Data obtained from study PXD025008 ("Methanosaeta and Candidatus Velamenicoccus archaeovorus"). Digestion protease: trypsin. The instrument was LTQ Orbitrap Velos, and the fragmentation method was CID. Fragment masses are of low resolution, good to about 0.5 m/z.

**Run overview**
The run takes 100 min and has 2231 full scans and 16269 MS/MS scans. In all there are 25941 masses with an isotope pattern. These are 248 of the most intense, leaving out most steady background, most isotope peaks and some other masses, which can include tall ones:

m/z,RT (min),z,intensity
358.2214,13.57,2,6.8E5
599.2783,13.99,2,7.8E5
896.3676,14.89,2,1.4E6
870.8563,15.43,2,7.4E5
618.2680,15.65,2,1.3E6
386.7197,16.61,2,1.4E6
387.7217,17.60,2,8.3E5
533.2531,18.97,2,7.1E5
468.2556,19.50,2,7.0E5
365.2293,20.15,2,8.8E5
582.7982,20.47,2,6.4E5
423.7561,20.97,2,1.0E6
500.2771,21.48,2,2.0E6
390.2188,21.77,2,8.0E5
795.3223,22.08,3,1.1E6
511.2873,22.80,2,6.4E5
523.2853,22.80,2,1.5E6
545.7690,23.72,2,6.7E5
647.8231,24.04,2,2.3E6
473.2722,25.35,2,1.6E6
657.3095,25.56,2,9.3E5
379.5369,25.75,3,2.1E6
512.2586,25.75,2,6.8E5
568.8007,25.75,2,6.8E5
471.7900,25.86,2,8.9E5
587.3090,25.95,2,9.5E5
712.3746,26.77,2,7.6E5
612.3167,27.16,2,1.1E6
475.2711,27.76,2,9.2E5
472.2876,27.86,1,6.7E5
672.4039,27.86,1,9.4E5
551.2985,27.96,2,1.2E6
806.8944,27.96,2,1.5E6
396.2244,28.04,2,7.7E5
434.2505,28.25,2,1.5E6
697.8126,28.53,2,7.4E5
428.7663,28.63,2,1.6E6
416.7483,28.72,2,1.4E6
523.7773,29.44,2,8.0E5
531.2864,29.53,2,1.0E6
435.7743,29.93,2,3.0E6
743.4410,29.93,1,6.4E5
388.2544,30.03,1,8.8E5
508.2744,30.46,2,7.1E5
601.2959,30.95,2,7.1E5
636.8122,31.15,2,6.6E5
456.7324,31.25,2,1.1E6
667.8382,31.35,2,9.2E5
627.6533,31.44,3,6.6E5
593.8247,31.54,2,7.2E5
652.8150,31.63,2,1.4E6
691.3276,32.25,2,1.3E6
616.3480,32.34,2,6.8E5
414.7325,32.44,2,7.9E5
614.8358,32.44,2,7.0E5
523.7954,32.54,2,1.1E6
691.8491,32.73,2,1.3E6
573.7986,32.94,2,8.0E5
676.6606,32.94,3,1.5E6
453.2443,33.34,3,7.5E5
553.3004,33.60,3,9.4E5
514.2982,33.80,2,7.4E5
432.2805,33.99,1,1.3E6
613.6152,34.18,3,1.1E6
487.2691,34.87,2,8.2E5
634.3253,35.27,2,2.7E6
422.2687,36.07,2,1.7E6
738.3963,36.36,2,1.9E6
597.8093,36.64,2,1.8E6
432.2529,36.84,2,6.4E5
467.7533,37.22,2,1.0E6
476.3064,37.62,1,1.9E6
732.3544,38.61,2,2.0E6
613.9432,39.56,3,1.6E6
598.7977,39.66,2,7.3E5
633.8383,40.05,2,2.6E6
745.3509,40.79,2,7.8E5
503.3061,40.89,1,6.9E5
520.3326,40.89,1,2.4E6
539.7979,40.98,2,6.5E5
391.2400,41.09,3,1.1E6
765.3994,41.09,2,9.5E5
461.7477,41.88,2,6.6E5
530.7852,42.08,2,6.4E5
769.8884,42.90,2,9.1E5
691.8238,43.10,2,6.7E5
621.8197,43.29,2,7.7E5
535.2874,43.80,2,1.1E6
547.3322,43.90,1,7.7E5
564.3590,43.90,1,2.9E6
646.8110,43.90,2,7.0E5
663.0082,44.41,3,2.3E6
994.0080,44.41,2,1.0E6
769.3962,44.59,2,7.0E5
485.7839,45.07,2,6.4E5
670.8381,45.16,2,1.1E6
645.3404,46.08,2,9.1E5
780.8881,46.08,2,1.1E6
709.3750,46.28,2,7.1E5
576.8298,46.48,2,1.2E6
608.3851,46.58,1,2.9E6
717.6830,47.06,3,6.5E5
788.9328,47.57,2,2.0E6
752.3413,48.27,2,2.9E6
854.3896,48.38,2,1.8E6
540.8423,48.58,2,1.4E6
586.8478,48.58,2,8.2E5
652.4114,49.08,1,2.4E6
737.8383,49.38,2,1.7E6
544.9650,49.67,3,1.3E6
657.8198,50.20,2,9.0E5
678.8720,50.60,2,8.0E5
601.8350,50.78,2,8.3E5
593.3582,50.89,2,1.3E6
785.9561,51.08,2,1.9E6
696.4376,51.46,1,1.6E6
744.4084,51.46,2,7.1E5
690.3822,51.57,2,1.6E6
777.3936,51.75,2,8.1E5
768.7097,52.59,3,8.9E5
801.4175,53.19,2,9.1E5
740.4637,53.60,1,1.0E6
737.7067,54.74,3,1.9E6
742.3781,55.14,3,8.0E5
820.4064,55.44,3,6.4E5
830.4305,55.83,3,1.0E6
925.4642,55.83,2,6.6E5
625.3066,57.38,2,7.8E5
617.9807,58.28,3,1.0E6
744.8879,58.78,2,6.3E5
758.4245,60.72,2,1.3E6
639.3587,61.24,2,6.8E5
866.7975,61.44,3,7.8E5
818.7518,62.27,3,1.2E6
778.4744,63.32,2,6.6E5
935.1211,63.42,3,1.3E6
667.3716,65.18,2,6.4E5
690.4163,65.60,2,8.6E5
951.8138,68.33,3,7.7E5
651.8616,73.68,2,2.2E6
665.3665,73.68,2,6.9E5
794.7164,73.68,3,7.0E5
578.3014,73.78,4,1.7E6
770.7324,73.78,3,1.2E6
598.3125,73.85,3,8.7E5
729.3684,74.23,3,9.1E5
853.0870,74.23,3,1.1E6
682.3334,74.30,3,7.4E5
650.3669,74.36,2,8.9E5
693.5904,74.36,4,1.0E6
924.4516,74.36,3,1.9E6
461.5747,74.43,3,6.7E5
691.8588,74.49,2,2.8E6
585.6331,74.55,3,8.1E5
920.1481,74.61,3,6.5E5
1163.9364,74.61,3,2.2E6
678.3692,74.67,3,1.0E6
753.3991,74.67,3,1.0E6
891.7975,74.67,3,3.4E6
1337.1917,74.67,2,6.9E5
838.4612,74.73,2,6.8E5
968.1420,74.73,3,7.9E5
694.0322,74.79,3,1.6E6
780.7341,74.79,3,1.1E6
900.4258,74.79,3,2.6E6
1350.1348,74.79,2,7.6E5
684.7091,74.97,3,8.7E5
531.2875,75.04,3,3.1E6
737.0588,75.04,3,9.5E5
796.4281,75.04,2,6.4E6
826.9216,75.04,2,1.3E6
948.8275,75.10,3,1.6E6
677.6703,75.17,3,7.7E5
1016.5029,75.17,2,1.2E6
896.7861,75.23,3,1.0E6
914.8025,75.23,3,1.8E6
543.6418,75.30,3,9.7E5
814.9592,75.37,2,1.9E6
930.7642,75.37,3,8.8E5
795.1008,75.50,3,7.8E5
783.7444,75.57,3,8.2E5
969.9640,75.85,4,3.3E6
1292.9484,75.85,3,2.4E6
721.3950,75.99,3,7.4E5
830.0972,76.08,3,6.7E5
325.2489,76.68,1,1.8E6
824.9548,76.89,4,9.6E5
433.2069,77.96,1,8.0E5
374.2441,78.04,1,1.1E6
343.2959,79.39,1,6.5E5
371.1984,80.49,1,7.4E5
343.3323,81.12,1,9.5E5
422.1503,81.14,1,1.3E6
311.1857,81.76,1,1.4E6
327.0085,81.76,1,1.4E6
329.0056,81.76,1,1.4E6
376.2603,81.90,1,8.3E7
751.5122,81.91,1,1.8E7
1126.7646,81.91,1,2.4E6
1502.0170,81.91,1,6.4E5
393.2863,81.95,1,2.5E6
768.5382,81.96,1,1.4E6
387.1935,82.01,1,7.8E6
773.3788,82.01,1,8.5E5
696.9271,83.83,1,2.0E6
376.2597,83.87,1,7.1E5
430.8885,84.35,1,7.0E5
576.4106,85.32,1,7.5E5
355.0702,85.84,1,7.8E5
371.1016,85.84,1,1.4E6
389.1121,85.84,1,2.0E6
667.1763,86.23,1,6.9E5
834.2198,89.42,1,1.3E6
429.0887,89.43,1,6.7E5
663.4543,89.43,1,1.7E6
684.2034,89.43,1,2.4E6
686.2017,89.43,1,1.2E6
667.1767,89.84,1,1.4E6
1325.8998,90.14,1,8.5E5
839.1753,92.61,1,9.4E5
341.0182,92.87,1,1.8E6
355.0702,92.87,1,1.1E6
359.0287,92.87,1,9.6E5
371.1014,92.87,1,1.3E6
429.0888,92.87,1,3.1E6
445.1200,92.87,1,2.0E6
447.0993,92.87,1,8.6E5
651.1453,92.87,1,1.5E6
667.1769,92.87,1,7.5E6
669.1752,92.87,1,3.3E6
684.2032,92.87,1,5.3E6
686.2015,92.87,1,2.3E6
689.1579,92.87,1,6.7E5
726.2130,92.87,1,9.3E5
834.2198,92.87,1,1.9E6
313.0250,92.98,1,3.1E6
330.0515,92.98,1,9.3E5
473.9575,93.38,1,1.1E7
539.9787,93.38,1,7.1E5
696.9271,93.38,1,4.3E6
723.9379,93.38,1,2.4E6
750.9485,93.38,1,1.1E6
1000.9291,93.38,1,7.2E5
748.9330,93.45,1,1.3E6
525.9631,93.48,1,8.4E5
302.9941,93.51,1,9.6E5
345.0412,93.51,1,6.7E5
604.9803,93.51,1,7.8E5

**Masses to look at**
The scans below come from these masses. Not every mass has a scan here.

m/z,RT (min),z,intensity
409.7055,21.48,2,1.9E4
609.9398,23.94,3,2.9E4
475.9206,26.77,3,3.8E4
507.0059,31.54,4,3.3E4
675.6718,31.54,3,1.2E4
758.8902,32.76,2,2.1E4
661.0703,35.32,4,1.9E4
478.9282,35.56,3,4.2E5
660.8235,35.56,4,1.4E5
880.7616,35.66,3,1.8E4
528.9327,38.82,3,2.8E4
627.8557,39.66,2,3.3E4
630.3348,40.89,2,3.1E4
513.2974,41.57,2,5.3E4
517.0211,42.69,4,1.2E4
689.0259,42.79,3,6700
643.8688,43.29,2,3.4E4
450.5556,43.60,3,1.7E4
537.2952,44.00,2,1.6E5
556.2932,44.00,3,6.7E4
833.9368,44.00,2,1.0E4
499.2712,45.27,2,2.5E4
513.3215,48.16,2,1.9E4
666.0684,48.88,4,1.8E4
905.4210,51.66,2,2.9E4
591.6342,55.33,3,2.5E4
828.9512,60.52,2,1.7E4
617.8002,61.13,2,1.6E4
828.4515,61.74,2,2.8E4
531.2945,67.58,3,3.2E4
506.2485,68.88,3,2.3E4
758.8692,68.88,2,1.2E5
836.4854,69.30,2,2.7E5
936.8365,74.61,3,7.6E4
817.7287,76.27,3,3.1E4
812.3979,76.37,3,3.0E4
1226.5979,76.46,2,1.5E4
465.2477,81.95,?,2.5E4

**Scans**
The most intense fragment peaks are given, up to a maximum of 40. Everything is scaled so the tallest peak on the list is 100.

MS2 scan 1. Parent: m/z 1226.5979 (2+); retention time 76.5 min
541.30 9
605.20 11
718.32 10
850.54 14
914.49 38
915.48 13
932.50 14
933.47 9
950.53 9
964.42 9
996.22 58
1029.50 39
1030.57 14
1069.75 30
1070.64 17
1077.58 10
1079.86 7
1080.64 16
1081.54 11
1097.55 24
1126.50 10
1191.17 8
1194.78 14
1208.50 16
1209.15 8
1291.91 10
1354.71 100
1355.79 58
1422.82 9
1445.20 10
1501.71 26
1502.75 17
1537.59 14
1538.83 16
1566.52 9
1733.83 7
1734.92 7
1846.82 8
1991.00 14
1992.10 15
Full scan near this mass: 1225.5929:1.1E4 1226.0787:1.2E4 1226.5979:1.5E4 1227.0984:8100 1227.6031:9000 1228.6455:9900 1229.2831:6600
Peak labels:
605.20  y5
718.32  y6
914.49  y8
1029.50  y9
1354.71  y12
1501.71  y13
1991.00  y17
996.22  y17++
1069.75  y18++
1126.50  y19++
950.53  b8
1097.55  b9
1422.82  b12
1537.59  b13
1733.83  b15
1846.82  b16
541.30  b5-NH3
932.50  b8-H2O
1080.64  b9-NH3
915.48  y8 isotope
1030.57  y9 isotope
1081.54  b9-NH3 isotope
1355.79  y12 isotope
1502.75  y13 isotope
1734.92  b15 isotope
1992.10  y17 isotope
Proposed peptide: EAIFPFNMFPEVDPVLGPEM(+15.99)R selected as M+1
Est. probability: 90%

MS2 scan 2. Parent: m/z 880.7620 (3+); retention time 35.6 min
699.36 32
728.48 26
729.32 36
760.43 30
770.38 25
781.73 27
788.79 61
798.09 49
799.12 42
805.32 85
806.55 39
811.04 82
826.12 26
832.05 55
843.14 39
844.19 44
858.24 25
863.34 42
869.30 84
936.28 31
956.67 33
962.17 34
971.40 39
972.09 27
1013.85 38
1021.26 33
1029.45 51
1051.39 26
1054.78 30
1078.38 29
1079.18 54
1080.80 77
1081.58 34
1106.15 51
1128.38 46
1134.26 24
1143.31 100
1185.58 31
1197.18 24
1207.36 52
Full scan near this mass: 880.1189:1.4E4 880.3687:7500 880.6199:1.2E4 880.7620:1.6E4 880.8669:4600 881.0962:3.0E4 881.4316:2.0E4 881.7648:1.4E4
Peak labels:
729.32  y7
844.19  y8
1029.45  y10
1128.38  y11
1185.58  y12
936.28  y18++
971.40  y19++
1021.26  y20++
1078.38  y21++
1143.31  y22++
1207.36  y23++
699.36  b6
770.38  b7
728.48  b13++
863.34  b16++
956.67  b18++
1013.85  b19++
1134.26  y22-H2O++
1051.39  b10-H2O
Proposed peptide: INKEDVAISVKEEGVNADNSAAHTE
Est. probability: 99%

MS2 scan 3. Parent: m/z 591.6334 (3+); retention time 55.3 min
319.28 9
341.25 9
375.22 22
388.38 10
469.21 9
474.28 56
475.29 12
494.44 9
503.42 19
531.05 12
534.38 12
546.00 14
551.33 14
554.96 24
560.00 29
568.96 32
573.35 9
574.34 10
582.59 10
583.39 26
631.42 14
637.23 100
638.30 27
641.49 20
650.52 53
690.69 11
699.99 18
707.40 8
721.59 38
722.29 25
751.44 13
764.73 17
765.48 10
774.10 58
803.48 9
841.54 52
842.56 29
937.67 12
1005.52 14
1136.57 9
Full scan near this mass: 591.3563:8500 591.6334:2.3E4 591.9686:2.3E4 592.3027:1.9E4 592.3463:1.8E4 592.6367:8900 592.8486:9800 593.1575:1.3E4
Peak labels:
375.22  y3
474.28  y4
637.23  y5
319.28  y5++
774.10  y13++
803.48  b7
1005.52  b9
503.42  b9++
1136.57  b10
568.96  b10++
650.52  b11++
699.99  b12++
751.44  y6-NH3
494.44  b9-H2O++
560.00  b10-H2O++
641.49  b11-H2O++
764.73  b13++ or y13-H2O++
475.29  y4 isotope
638.30  y5 isotope
Proposed peptide: LLGKDYIDSMYVEAR
Est. probability: 99%

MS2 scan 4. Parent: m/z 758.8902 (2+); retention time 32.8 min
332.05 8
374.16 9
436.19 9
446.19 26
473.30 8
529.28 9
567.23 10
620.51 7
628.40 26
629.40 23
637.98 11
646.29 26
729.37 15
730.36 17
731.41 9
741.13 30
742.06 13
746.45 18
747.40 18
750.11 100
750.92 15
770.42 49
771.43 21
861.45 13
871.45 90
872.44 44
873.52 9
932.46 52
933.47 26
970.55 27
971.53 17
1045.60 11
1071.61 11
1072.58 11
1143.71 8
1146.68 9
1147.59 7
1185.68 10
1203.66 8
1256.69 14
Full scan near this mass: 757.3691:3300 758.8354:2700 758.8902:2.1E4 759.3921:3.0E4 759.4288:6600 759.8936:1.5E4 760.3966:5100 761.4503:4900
Peak labels:
374.16  y4
770.42  y8
871.45  y9
436.19  y9++
970.55  y10
1071.61  y11
1185.68  y12
1256.69  y13
332.05  b3
446.19  b4
646.29  b6
747.40  b7
1143.71  b11
529.28  b5-H2O
628.40  b6-H2O
729.37  b7-H2O
730.36  b7-NH3
750.11  precursor-H2O++
731.41  b7-NH3 isotope
771.43  y8 isotope
872.44  y9 isotope
971.53  y10 isotope
Proposed peptide: PYANTVTPIADGAAR
Est. probability: 99%

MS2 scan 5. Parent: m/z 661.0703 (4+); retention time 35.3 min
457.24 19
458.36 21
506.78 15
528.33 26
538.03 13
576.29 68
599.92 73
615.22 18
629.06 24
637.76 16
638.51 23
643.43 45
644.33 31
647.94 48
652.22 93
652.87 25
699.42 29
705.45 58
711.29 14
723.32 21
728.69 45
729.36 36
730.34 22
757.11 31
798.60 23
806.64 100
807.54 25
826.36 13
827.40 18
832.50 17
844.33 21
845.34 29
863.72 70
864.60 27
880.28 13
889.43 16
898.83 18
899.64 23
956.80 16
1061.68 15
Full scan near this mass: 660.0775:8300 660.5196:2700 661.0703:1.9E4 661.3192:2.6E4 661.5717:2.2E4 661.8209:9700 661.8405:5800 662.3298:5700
Relative to scan 2, the neutral mass is about 0.99 Da heavier. Recurring here: that scan's b6, b13++, y7 and y8.
Peak labels:
457.24  y4
528.33  y5
615.22  y6
729.36  y7
844.33  y8
458.36  y9++
880.28  y17++
699.42  b6
728.69  b13++
757.11  b14++
806.64  b15++
899.64  b17++
638.51  b18+++
705.45  b20+++
711.29  y7-H2O
826.36  y8-H2O or b24-H2O+++
827.40  y8-NH3 or y16-H2O++
730.34  y7 isotope
Proposed peptide: INKEDVAISVKEEGVN(+0.98)ADNSAAHTE
Est. probability: 60%
Alternative assignments: IN(+0.98)KEDVAISVKEEGVNADNSAAHTE (confidence 10%); INKEDVAISVKEEGVNADN(+0.98)SAAHTE (confidence 10%)

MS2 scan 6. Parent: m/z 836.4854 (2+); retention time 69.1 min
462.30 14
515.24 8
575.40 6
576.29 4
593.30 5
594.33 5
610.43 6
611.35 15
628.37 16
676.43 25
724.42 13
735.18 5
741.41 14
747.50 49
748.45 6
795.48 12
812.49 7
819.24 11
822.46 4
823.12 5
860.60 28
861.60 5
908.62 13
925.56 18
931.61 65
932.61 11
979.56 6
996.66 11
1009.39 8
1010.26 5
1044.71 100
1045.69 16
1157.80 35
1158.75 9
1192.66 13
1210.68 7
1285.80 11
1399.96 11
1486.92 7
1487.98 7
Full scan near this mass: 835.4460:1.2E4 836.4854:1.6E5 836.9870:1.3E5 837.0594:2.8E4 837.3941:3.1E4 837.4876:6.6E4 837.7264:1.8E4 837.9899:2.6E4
Peak labels: no ion series assigned
Proposed peptide: unknown

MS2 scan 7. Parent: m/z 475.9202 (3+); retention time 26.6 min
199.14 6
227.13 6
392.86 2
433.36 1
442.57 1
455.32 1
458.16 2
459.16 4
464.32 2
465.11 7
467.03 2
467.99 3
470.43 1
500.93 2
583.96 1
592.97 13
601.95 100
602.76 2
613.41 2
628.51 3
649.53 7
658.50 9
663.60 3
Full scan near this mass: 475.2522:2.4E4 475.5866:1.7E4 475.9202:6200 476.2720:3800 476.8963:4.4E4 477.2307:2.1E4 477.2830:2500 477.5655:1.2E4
Peak labels: no ion series assigned
Proposed peptide: no peptide assigned

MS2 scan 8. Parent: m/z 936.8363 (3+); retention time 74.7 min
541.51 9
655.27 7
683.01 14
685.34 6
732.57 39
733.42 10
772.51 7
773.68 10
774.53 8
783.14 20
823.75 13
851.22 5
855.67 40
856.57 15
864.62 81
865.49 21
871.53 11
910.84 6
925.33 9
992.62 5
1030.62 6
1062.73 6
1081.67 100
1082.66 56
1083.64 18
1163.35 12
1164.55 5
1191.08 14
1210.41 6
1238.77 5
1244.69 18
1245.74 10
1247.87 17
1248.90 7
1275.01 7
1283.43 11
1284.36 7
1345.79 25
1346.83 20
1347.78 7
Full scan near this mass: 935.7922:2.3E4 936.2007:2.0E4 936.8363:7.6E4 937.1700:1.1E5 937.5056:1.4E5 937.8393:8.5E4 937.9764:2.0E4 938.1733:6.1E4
Peak labels:
685.34  y7
772.51  y8
871.53  y9
1081.67  y11
541.51  y11++
1244.69  y12
1345.79  y13
992.62  b8
683.01  b11++
732.57  b12++
783.14  b13++
864.62  b14++
1062.73  b18++
1247.87  b22++
1283.43  b23++
855.67  b14-H2O++
1238.77  b22-H2O++
1082.66  y11 isotope
1245.74  y12 isotope
1346.83  y13 isotope
Proposed peptide: WDRPPQVIEDQVTYPIVSSLLGAPK
Est. probability: 90%

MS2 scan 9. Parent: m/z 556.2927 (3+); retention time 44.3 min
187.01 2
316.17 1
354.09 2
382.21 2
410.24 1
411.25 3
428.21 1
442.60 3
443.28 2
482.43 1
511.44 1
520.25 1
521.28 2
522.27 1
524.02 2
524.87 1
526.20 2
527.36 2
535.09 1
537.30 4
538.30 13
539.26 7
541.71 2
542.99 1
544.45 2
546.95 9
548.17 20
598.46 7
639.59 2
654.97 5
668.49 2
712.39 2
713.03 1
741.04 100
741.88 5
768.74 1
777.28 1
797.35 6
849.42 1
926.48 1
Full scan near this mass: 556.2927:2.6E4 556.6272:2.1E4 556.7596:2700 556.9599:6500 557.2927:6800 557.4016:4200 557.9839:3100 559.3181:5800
Peak labels:
598.46  y10++
654.97  y11++
741.04  y13++
187.01  b2
Proposed peptide: SVGDISNNLKIEYSK
Est. probability: 90%

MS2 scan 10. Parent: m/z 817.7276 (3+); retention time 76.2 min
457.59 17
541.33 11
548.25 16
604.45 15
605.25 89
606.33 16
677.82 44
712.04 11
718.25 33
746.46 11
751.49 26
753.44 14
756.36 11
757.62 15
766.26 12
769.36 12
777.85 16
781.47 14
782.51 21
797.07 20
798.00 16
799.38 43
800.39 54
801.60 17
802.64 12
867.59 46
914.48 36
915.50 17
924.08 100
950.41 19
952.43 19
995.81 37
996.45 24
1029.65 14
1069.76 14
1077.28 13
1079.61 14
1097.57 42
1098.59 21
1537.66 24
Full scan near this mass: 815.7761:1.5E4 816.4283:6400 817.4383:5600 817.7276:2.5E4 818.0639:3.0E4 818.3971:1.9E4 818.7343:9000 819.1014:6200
Peak labels:
548.25  y4
605.25  y5
718.25  y6
914.48  y8
677.82  y12++
751.49  y13++
995.81  y17++
1069.76  y18++
950.41  b8
1097.57  b9
712.04  b12++
1537.66  b13
769.36  b13++
867.59  b15++
924.08  b16++
952.43  b17++
799.38  y7-H2O
800.39  y7-NH3
606.33  y5 isotope
915.50  y8 isotope
1098.59  b9 isotope
Proposed peptide: EAIFPFNMFPEVDPVLGPEM(+15.99)R
Est. probability: 90%

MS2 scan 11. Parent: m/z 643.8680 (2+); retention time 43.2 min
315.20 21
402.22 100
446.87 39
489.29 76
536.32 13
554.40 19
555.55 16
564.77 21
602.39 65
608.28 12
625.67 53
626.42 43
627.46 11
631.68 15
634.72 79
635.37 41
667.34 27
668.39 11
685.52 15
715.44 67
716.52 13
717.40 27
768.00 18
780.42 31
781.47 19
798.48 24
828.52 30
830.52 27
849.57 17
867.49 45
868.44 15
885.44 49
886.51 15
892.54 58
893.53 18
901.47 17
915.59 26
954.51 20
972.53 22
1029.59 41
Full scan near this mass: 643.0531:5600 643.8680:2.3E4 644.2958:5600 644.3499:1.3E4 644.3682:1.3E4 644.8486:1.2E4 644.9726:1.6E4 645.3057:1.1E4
Peak labels:
315.20  y3
402.22  y4
489.29  y5
602.39  y6
715.44  y7
828.52  y8
915.59  y9
1029.59  y10
564.77  y11++
608.28  y12++
685.52  b7
798.48  b8
885.44  b9
972.53  b10
667.34  b7-H2O
780.42  b8-H2O
867.49  b9-H2O
954.51  b10-H2O
634.72  precursor-H2O++
716.52  y7 isotope
886.51  b9 isotope
Proposed peptide: ASVNSLLLSSPAK
Est. probability: 99%

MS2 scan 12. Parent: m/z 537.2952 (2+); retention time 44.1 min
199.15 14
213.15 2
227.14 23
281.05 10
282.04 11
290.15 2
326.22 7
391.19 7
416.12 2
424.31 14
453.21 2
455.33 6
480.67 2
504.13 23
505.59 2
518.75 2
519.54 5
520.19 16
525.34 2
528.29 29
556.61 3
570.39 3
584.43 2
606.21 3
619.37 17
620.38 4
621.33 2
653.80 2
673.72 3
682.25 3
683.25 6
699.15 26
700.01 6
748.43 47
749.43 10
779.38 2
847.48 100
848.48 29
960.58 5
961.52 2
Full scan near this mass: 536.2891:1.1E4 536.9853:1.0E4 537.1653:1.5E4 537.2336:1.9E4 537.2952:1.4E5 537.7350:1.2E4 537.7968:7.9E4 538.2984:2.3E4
Peak labels:
290.15  y2
391.19  y3
504.13  y4
619.37  y5
748.43  y6
847.48  y7
424.31  y7++
960.58  y8
227.14  b2
326.22  b3
455.33  b4
570.39  b5
199.15  a2
528.29  precursor-H2O++
620.38  y5 isotope
749.43  y6 isotope
848.48  y7 isotope
961.52  y8 isotope
Proposed peptide: ILVEDITDR
Est. probability: 99%

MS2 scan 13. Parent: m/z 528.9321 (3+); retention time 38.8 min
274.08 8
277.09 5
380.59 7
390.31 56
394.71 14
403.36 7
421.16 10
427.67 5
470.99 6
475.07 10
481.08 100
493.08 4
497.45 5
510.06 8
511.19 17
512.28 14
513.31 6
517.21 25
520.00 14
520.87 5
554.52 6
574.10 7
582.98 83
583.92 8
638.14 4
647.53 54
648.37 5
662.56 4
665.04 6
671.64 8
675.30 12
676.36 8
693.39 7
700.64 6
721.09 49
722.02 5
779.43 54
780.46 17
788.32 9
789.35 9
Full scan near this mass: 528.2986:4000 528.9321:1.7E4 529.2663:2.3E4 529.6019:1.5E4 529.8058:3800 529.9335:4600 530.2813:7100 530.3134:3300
Peak labels:
779.43  y7
390.31  y7++
497.45  y9++
554.52  y10++
582.98  y11++
647.53  y12++
721.09  y13++
481.08  y13+++
421.16  b4
693.39  b7
274.08  b3-H2O
675.30  b7-H2O
788.32  b8-H2O
789.35  b8-NH3
394.71  b8-H2O++
780.46  y7 isotope
Proposed peptide: GSFEGNTIPAVPMHK
Est. probability: 99%

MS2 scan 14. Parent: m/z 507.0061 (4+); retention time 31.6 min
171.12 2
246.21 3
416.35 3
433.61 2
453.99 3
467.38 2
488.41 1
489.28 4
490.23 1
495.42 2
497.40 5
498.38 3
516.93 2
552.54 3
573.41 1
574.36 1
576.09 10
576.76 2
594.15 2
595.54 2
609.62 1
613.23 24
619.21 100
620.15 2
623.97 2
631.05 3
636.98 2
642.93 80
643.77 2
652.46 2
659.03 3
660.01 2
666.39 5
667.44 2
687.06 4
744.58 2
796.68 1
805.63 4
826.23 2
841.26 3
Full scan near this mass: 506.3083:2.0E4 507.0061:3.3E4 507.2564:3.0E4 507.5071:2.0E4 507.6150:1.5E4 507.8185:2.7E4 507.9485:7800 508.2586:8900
Peak labels:
246.21  y2
666.39  y6
687.06  y13++
576.09  y16+++
619.21  y17+++
642.93  y18+++
623.97  b12++
744.58  b15++
826.23  b16++
613.23  y17-H2O+++
667.44  y6 isotope
Proposed peptide: VAESEHGGITQHIGAYEVK
Est. probability: 99%

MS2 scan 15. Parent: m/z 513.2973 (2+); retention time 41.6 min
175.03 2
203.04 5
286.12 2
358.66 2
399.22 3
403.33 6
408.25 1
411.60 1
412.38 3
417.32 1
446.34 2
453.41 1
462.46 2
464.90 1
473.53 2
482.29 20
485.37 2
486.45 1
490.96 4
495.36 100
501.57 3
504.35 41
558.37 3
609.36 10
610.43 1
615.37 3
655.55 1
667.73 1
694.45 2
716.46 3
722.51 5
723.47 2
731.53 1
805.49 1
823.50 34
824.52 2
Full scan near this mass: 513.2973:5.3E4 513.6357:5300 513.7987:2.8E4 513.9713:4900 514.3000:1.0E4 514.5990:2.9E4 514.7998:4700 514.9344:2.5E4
Peak labels:
446.34  y4
609.36  y5
722.51  y6
823.50  y7
412.38  y7++
203.04  b2
403.33  y7-H2O++
286.12  b3-H2O
399.22  b4-H2O
504.35  precursor-H2O++
610.43  y5 isotope
723.47  y6 isotope
824.52  y7 isotope
Proposed peptide: TTTLYSVLK
Est. probability: 99%

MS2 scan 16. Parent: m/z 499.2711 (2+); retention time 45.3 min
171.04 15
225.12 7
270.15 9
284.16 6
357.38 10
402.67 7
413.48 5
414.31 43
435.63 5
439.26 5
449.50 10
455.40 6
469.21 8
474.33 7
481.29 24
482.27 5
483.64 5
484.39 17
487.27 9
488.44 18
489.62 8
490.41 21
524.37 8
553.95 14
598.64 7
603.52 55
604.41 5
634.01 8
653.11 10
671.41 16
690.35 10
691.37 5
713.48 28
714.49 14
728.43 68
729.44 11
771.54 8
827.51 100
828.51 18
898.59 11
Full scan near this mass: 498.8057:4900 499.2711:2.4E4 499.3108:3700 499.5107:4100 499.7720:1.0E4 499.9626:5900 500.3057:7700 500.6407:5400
Peak labels:
524.37  y4
671.41  y5
728.43  y6
827.51  y7
414.31  y7++
898.59  y8
171.04  b2
270.15  b3
474.33  b5
490.41  precursor-H2O++
729.44  y6 isotope
828.51  y7 isotope
Proposed peptide: VAVGFFTEK
Est. probability: 99%

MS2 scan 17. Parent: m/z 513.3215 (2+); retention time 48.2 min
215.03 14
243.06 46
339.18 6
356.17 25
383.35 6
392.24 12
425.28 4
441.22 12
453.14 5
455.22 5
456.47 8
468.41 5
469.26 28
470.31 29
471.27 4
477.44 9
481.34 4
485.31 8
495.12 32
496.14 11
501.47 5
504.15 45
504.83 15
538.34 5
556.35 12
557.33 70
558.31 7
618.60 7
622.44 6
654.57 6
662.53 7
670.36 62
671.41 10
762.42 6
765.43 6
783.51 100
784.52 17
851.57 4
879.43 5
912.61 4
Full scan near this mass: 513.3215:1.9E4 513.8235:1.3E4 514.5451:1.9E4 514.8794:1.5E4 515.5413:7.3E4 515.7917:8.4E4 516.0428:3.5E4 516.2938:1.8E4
Peak labels:
470.31  y4
557.33  y5
670.36  y6
783.51  y7
392.24  y7++
912.61  y8
243.06  b2
356.17  b3
469.26  b4
556.35  b5
851.57  b8
765.43  y7-H2O
339.18  b3-NH3
538.34  b5-H2O
215.03  a2
441.22  a4
504.15  precursor-H2O++
471.27  y4 isotope
558.31  y5 isotope
671.41  y6 isotope
784.52  y7 isotope
Proposed peptide: LEILSPVVR
Est. probability: 99%

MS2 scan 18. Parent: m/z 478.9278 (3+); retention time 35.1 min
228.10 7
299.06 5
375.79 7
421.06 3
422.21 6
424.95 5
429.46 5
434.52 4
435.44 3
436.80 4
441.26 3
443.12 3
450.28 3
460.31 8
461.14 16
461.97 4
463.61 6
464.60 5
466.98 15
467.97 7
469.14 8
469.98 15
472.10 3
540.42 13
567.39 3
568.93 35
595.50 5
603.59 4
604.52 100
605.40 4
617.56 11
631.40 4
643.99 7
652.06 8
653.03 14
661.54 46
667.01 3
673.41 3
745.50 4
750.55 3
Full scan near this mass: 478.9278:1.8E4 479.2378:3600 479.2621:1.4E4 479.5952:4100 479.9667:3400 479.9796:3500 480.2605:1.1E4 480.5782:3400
Peak labels:
375.79  y6++
540.42  y9++
568.93  y10++
604.52  y11++
661.54  y12++
228.10  b2
299.06  b3
Proposed peptide: INAGETVFNSVKR
Est. probability: 99%

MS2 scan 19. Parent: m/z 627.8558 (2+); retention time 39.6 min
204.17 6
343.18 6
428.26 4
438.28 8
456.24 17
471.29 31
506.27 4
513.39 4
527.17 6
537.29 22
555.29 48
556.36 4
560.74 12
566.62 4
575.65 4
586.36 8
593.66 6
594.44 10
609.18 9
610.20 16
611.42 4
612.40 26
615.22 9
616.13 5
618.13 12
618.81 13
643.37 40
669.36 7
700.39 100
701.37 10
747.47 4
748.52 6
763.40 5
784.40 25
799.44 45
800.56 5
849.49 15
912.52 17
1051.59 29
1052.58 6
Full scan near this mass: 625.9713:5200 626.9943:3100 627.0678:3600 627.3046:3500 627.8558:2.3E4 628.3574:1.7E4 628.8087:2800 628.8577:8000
Peak labels:
204.17  y2
471.29  y5
586.36  y6
643.37  y7
700.39  y8
799.44  y9
912.52  y10
506.27  y11++
343.18  b4
456.24  b5
555.29  b6
612.40  b7
669.36  b8
784.40  b9
1051.59  b12
438.28  b5-H2O
537.29  b6-H2O
594.44  b7-H2O
428.26  a5
618.81  precursor-H2O++
556.36  b6 isotope
701.37  y8 isotope
800.56  y9 isotope
1052.58  b12 isotope
Proposed peptide: GSVVLVGGDPGIGK
Est. probability: 99%

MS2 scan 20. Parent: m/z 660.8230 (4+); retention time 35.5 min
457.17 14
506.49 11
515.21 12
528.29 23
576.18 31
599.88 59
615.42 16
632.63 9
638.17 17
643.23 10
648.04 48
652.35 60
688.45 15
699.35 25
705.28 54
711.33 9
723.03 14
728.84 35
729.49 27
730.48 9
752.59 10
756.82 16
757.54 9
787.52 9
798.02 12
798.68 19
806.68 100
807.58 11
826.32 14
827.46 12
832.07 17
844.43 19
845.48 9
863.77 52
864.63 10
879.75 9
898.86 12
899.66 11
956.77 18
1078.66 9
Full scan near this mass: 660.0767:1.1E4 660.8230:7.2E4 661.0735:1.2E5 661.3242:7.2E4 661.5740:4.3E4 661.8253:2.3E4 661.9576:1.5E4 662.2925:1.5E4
The same neutral mass as scan 2, in a different charge state and at about the same time. The peaks in common include that scan's b6, b16++, b18++, y7, y8 and y21++.
Peak labels:
457.17  y4
528.29  y5
615.42  y6
729.49  y7
844.43  y8
515.21  y10++
879.75  y17++
648.04  y19+++
1078.66  y21++
699.35  b6
806.68  b15++
863.77  b16++
576.18  b16+++
898.86  b17++
956.77  b18++
638.17  b18+++
705.28  b20+++
832.07  b24+++
711.33  y7-H2O
728.84  b13++ or b21+++
752.59  b22+++ or b7-H2O
730.48  y7 isotope
845.48  y8 isotope
Proposed peptide: INKEDVAISVKEEGVNADNSAAHTE
Est. probability: 99%

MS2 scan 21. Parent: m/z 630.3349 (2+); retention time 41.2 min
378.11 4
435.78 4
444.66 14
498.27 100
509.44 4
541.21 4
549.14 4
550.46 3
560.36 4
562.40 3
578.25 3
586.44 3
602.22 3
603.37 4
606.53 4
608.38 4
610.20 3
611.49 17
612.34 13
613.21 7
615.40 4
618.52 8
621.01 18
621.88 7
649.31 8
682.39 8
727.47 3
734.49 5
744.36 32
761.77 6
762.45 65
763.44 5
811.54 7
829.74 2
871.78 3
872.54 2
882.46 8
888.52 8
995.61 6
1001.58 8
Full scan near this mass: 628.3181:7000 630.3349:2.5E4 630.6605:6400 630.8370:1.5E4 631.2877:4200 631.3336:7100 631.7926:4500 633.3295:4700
Peak labels:
498.27  y4
611.49  y5
682.39  y6
811.54  y7
882.46  y8
995.61  y9
578.25  b5
649.31  b6
762.45  b7
560.36  b5-H2O
744.36  b7-H2O
621.01  precursor-H2O++
763.44  b7 isotope
Proposed peptide: TYLAEALPPER
Est. probability: 99%

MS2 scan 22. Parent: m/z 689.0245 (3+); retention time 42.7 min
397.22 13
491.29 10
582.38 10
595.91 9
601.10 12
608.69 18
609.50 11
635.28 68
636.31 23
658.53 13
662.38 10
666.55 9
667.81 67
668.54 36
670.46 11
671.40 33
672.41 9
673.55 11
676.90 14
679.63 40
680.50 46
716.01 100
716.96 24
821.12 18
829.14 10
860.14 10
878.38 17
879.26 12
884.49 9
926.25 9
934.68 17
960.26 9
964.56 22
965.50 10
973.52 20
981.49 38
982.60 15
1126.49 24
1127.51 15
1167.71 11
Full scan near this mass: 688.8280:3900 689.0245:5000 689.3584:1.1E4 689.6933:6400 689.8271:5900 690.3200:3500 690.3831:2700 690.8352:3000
Peak labels:
635.28  y5
964.56  y8
973.52  b9
608.69  b11++
658.53  b12++
716.01  b13++
829.14  b15++
878.38  b16++
960.26  b17++
636.31  y5 isotope
965.50  y8 isotope
Proposed peptide: M(+15.99)RPTIASSLKDVDPEVYK
Est. probability: 99%

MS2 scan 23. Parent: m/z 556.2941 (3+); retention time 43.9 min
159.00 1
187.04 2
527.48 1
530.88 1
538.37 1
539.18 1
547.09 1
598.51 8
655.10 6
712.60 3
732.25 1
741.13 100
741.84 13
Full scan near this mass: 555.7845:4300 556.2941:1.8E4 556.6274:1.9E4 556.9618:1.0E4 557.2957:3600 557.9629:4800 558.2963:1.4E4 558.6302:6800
Same precursor as scan 9 and at about the same time. The peaks in common include that scan's b2, y10++, y11++ and y13++.
Peak labels:
598.51  y10++
655.10  y11++
712.60  y12++
741.13  y13++
187.04  b2
Proposed peptide: SVGDISNNLKIEYSK
Est. probability: 90%

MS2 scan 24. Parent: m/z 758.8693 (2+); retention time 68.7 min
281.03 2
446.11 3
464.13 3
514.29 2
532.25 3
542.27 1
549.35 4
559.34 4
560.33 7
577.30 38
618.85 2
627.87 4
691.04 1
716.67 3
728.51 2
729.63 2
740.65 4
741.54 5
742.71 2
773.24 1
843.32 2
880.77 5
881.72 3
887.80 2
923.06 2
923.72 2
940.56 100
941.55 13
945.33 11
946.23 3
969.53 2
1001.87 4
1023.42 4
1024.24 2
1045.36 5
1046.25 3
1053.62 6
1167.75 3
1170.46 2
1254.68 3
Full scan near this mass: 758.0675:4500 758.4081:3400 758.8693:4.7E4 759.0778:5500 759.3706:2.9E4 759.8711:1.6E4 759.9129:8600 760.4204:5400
Peak labels:
940.56  y8
1053.62  y9
1167.75  y10
1254.68  y11
627.87  y11++
464.13  b4
577.30  b5
1023.42  b9
446.11  b4-H2O
559.34  b5-H2O
560.33  b5-NH3
549.35  a5
941.55  y8 isotope
1024.24  b9 isotope
Proposed peptide: DFSNIPDYAFSLK
Est. probability: 99%

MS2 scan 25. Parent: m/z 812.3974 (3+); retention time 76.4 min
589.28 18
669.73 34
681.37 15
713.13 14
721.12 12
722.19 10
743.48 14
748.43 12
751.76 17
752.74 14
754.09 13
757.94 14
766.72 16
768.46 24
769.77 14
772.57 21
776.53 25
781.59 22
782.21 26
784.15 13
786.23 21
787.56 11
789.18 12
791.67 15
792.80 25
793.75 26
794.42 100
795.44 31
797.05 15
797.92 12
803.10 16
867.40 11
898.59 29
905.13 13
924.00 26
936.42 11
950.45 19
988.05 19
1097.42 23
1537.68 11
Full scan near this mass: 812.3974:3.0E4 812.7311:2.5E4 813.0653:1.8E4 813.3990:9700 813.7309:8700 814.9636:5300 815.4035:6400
Against scan 10, the neutral mass is about 15.99 Da lighter. Shared peaks include that scan's b8, b9, b13, b13++, b15++ and b16++. Shifted by that mass, divided by the ion's charge: that scan's y5 to 589.28, y8 to 898.59, y12++ to 669.73, y13++ to 743.48, y17++ to 988.05.
Peak labels:
589.28  y5
898.59  y8
669.73  y12++
743.48  y13++
988.05  y17++
950.45  b8
1097.42  b9
1537.68  b13
769.77  b13++
867.40  b15++
924.00  b16++
Proposed peptide: EAIFPFNMFPEVDPVLGPEMR
Est. probability: 90%

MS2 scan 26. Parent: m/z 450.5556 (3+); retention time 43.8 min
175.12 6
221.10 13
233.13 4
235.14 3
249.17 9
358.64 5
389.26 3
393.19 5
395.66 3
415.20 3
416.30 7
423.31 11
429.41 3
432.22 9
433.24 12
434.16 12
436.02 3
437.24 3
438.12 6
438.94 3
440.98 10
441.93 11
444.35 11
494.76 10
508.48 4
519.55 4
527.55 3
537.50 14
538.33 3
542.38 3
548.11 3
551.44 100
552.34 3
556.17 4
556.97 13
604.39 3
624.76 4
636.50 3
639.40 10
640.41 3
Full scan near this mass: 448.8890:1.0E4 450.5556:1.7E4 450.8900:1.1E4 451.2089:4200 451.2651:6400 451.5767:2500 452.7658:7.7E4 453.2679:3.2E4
Peak labels:
175.12  y1
437.24  y7++
494.76  y8++
551.44  y9++
249.17  b2
423.31  y3-H2O
221.10  a2 or y3++
Proposed peptide: TFLDM(+15.99)TLAHER
Est. probability: 75%

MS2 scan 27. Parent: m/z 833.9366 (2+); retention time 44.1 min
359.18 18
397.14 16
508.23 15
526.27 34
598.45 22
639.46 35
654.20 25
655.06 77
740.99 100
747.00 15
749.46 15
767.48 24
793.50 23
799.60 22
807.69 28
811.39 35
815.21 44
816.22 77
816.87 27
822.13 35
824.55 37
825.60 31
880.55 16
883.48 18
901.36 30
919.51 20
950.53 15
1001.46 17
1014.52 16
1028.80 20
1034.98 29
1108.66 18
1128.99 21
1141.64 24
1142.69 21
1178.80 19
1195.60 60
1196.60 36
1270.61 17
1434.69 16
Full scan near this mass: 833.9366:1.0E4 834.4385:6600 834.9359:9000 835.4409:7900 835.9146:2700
Same neutral mass as scan 23, in a different charge state and at about the same time. Recurring here: scan 23's y10++, y11++ and y13++.
Peak labels:
397.14  y3
526.27  y4
639.46  y5
767.48  y6
880.55  y7
1108.66  y9
1195.60  y10
598.45  y10++
655.06  y11++
740.99  y13++
359.18  b4
1141.64  b11
1270.61  b12
508.23  y4-H2O
749.46  y6-H2O
883.48  b9-NH3
824.55  precursor-H2O++
1142.69  b11 isotope
1196.60  y10 isotope
Proposed peptide: SVGDISNNLKIEYSK
Est. probability: 99%

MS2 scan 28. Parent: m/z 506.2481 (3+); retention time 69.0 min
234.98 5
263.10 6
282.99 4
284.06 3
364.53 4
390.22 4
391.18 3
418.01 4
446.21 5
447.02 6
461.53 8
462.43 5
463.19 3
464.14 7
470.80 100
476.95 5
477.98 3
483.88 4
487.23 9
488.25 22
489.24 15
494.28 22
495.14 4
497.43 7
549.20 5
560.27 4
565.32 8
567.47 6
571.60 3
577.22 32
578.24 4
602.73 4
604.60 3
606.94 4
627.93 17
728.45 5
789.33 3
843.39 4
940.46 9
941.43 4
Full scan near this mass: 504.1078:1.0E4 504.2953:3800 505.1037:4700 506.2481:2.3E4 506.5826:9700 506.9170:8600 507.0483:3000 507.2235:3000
The same neutral mass as scan 24, in a different charge state and at about the same time. The peaks in common include scan 24's b4, b5, y8 and y11++.
Peak labels:
494.28  y4
565.32  y5
728.45  y6
843.39  y7
940.46  y8
470.80  y8++
627.93  y11++
263.10  b2
464.14  b4
577.22  b5
789.33  b7
446.21  b4-H2O
560.27  b5-NH3
495.14  y4 isotope
578.24  b5 isotope
941.43  y8 isotope
Proposed peptide: DFSNIPDYAFSLK
Est. probability: 99%

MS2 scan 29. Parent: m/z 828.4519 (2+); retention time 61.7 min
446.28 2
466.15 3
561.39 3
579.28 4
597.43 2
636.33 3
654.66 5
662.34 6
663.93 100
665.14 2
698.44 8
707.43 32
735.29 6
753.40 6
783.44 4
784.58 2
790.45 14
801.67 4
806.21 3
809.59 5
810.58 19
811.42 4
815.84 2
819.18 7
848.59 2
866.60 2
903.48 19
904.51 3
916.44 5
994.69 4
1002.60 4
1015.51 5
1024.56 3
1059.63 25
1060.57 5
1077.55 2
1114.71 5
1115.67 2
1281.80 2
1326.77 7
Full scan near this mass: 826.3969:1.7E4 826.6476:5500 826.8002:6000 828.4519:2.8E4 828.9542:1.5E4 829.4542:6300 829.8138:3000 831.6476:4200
Peak labels:
446.28  y4
561.39  y5
662.34  y6
790.45  y7
903.48  y8
1002.60  y9
1059.63  y10
1326.77  y13
663.93  y13++
707.43  y14++
597.43  b6
753.40  b8
866.60  b9
994.69  b10
698.44  y14-H2O++
579.28  b6-H2O
636.33  b7-H2O
848.59  b9-H2O
1077.55  b11-H2O
904.51  y8 isotope
1060.57  y10 isotope
Proposed peptide: ELSPGLGVIQTDLTGR
Est. probability: 99%

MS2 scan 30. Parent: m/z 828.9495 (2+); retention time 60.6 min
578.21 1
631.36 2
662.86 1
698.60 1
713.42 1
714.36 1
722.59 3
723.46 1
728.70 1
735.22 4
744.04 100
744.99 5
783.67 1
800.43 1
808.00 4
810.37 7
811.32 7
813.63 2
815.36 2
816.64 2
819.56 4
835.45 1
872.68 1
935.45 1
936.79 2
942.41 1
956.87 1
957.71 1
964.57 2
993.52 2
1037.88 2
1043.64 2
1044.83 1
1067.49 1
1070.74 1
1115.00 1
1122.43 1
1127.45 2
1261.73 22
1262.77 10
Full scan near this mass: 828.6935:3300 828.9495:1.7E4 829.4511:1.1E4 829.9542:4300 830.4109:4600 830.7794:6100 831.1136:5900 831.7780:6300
Peak labels:
722.59  y8
1261.73  y13
744.04  y15++
723.46  y8 isotope
1262.77  y13 isotope
Proposed peptide: GLPQPSLEIGSGGGFLK
Est. probability: 90%

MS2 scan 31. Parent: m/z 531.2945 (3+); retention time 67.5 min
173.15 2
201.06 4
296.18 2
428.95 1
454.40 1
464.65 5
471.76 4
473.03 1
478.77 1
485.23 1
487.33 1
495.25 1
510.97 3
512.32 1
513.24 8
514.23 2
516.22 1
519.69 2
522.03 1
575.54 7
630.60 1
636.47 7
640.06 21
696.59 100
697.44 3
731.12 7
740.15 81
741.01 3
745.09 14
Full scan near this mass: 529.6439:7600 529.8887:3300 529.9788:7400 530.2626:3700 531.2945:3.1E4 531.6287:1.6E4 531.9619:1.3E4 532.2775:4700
Peak labels:
636.47  y5
510.97  y8++
575.54  y9++
640.06  y10++
696.59  y11++
464.65  y11+++
740.15  y12++
201.06  b2
731.12  y12-H2O++
Proposed peptide: ISLEEIDRVLNYK
Est. probability: 99%

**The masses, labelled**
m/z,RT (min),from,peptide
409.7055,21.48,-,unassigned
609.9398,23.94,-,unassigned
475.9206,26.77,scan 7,unassigned
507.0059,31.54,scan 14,VAESEHGGITQHIGAYEVK
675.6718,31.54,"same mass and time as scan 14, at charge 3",VAESEHGGITQHIGAYEVK
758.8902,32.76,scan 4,PYANTVTPIADGAAR
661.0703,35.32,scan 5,INKEDVAISVKEEGVN(+0.98)ADNSAAHTE (site uncertain)
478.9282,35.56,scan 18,INAGETVFNSVKR
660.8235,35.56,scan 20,INKEDVAISVKEEGVNADNSAAHTE
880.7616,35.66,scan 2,INKEDVAISVKEEGVNADNSAAHTE
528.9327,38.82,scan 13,GSFEGNTIPAVPMHK
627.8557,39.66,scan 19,GSVVLVGGDPGIGK
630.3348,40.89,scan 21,TYLAEALPPER
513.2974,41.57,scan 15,TTTLYSVLK
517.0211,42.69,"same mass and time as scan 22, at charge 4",M(+15.99)RPTIASSLKDVDPEVYK
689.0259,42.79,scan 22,M(+15.99)RPTIASSLKDVDPEVYK
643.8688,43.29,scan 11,ASVNSLLLSSPAK
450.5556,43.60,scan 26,TFLDM(+15.99)TLAHER (uncertain)
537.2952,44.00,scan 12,ILVEDITDR
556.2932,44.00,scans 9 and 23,SVGDISNNLKIEYSK
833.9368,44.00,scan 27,SVGDISNNLKIEYSK
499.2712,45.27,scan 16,VAVGFFTEK
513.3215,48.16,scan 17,LEILSPVVR
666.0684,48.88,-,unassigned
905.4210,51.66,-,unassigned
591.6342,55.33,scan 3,LLGKDYIDSMYVEAR
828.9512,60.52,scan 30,GLPQPSLEIGSGGGFLK
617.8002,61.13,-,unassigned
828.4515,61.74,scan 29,ELSPGLGVIQTDLTGR
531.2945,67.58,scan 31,ISLEEIDRVLNYK
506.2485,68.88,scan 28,DFSNIPDYAFSLK
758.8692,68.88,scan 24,DFSNIPDYAFSLK
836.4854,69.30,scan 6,unassigned
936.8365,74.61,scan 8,WDRPPQVIEDQVTYPIVSSLLGAPK
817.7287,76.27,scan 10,EAIFPFNMFPEVDPVLGPEM(+15.99)R
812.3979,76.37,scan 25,EAIFPFNMFPEVDPVLGPEMR
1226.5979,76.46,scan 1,EAIFPFNMFPEVDPVLGPEM(+15.99)R selected as M+1
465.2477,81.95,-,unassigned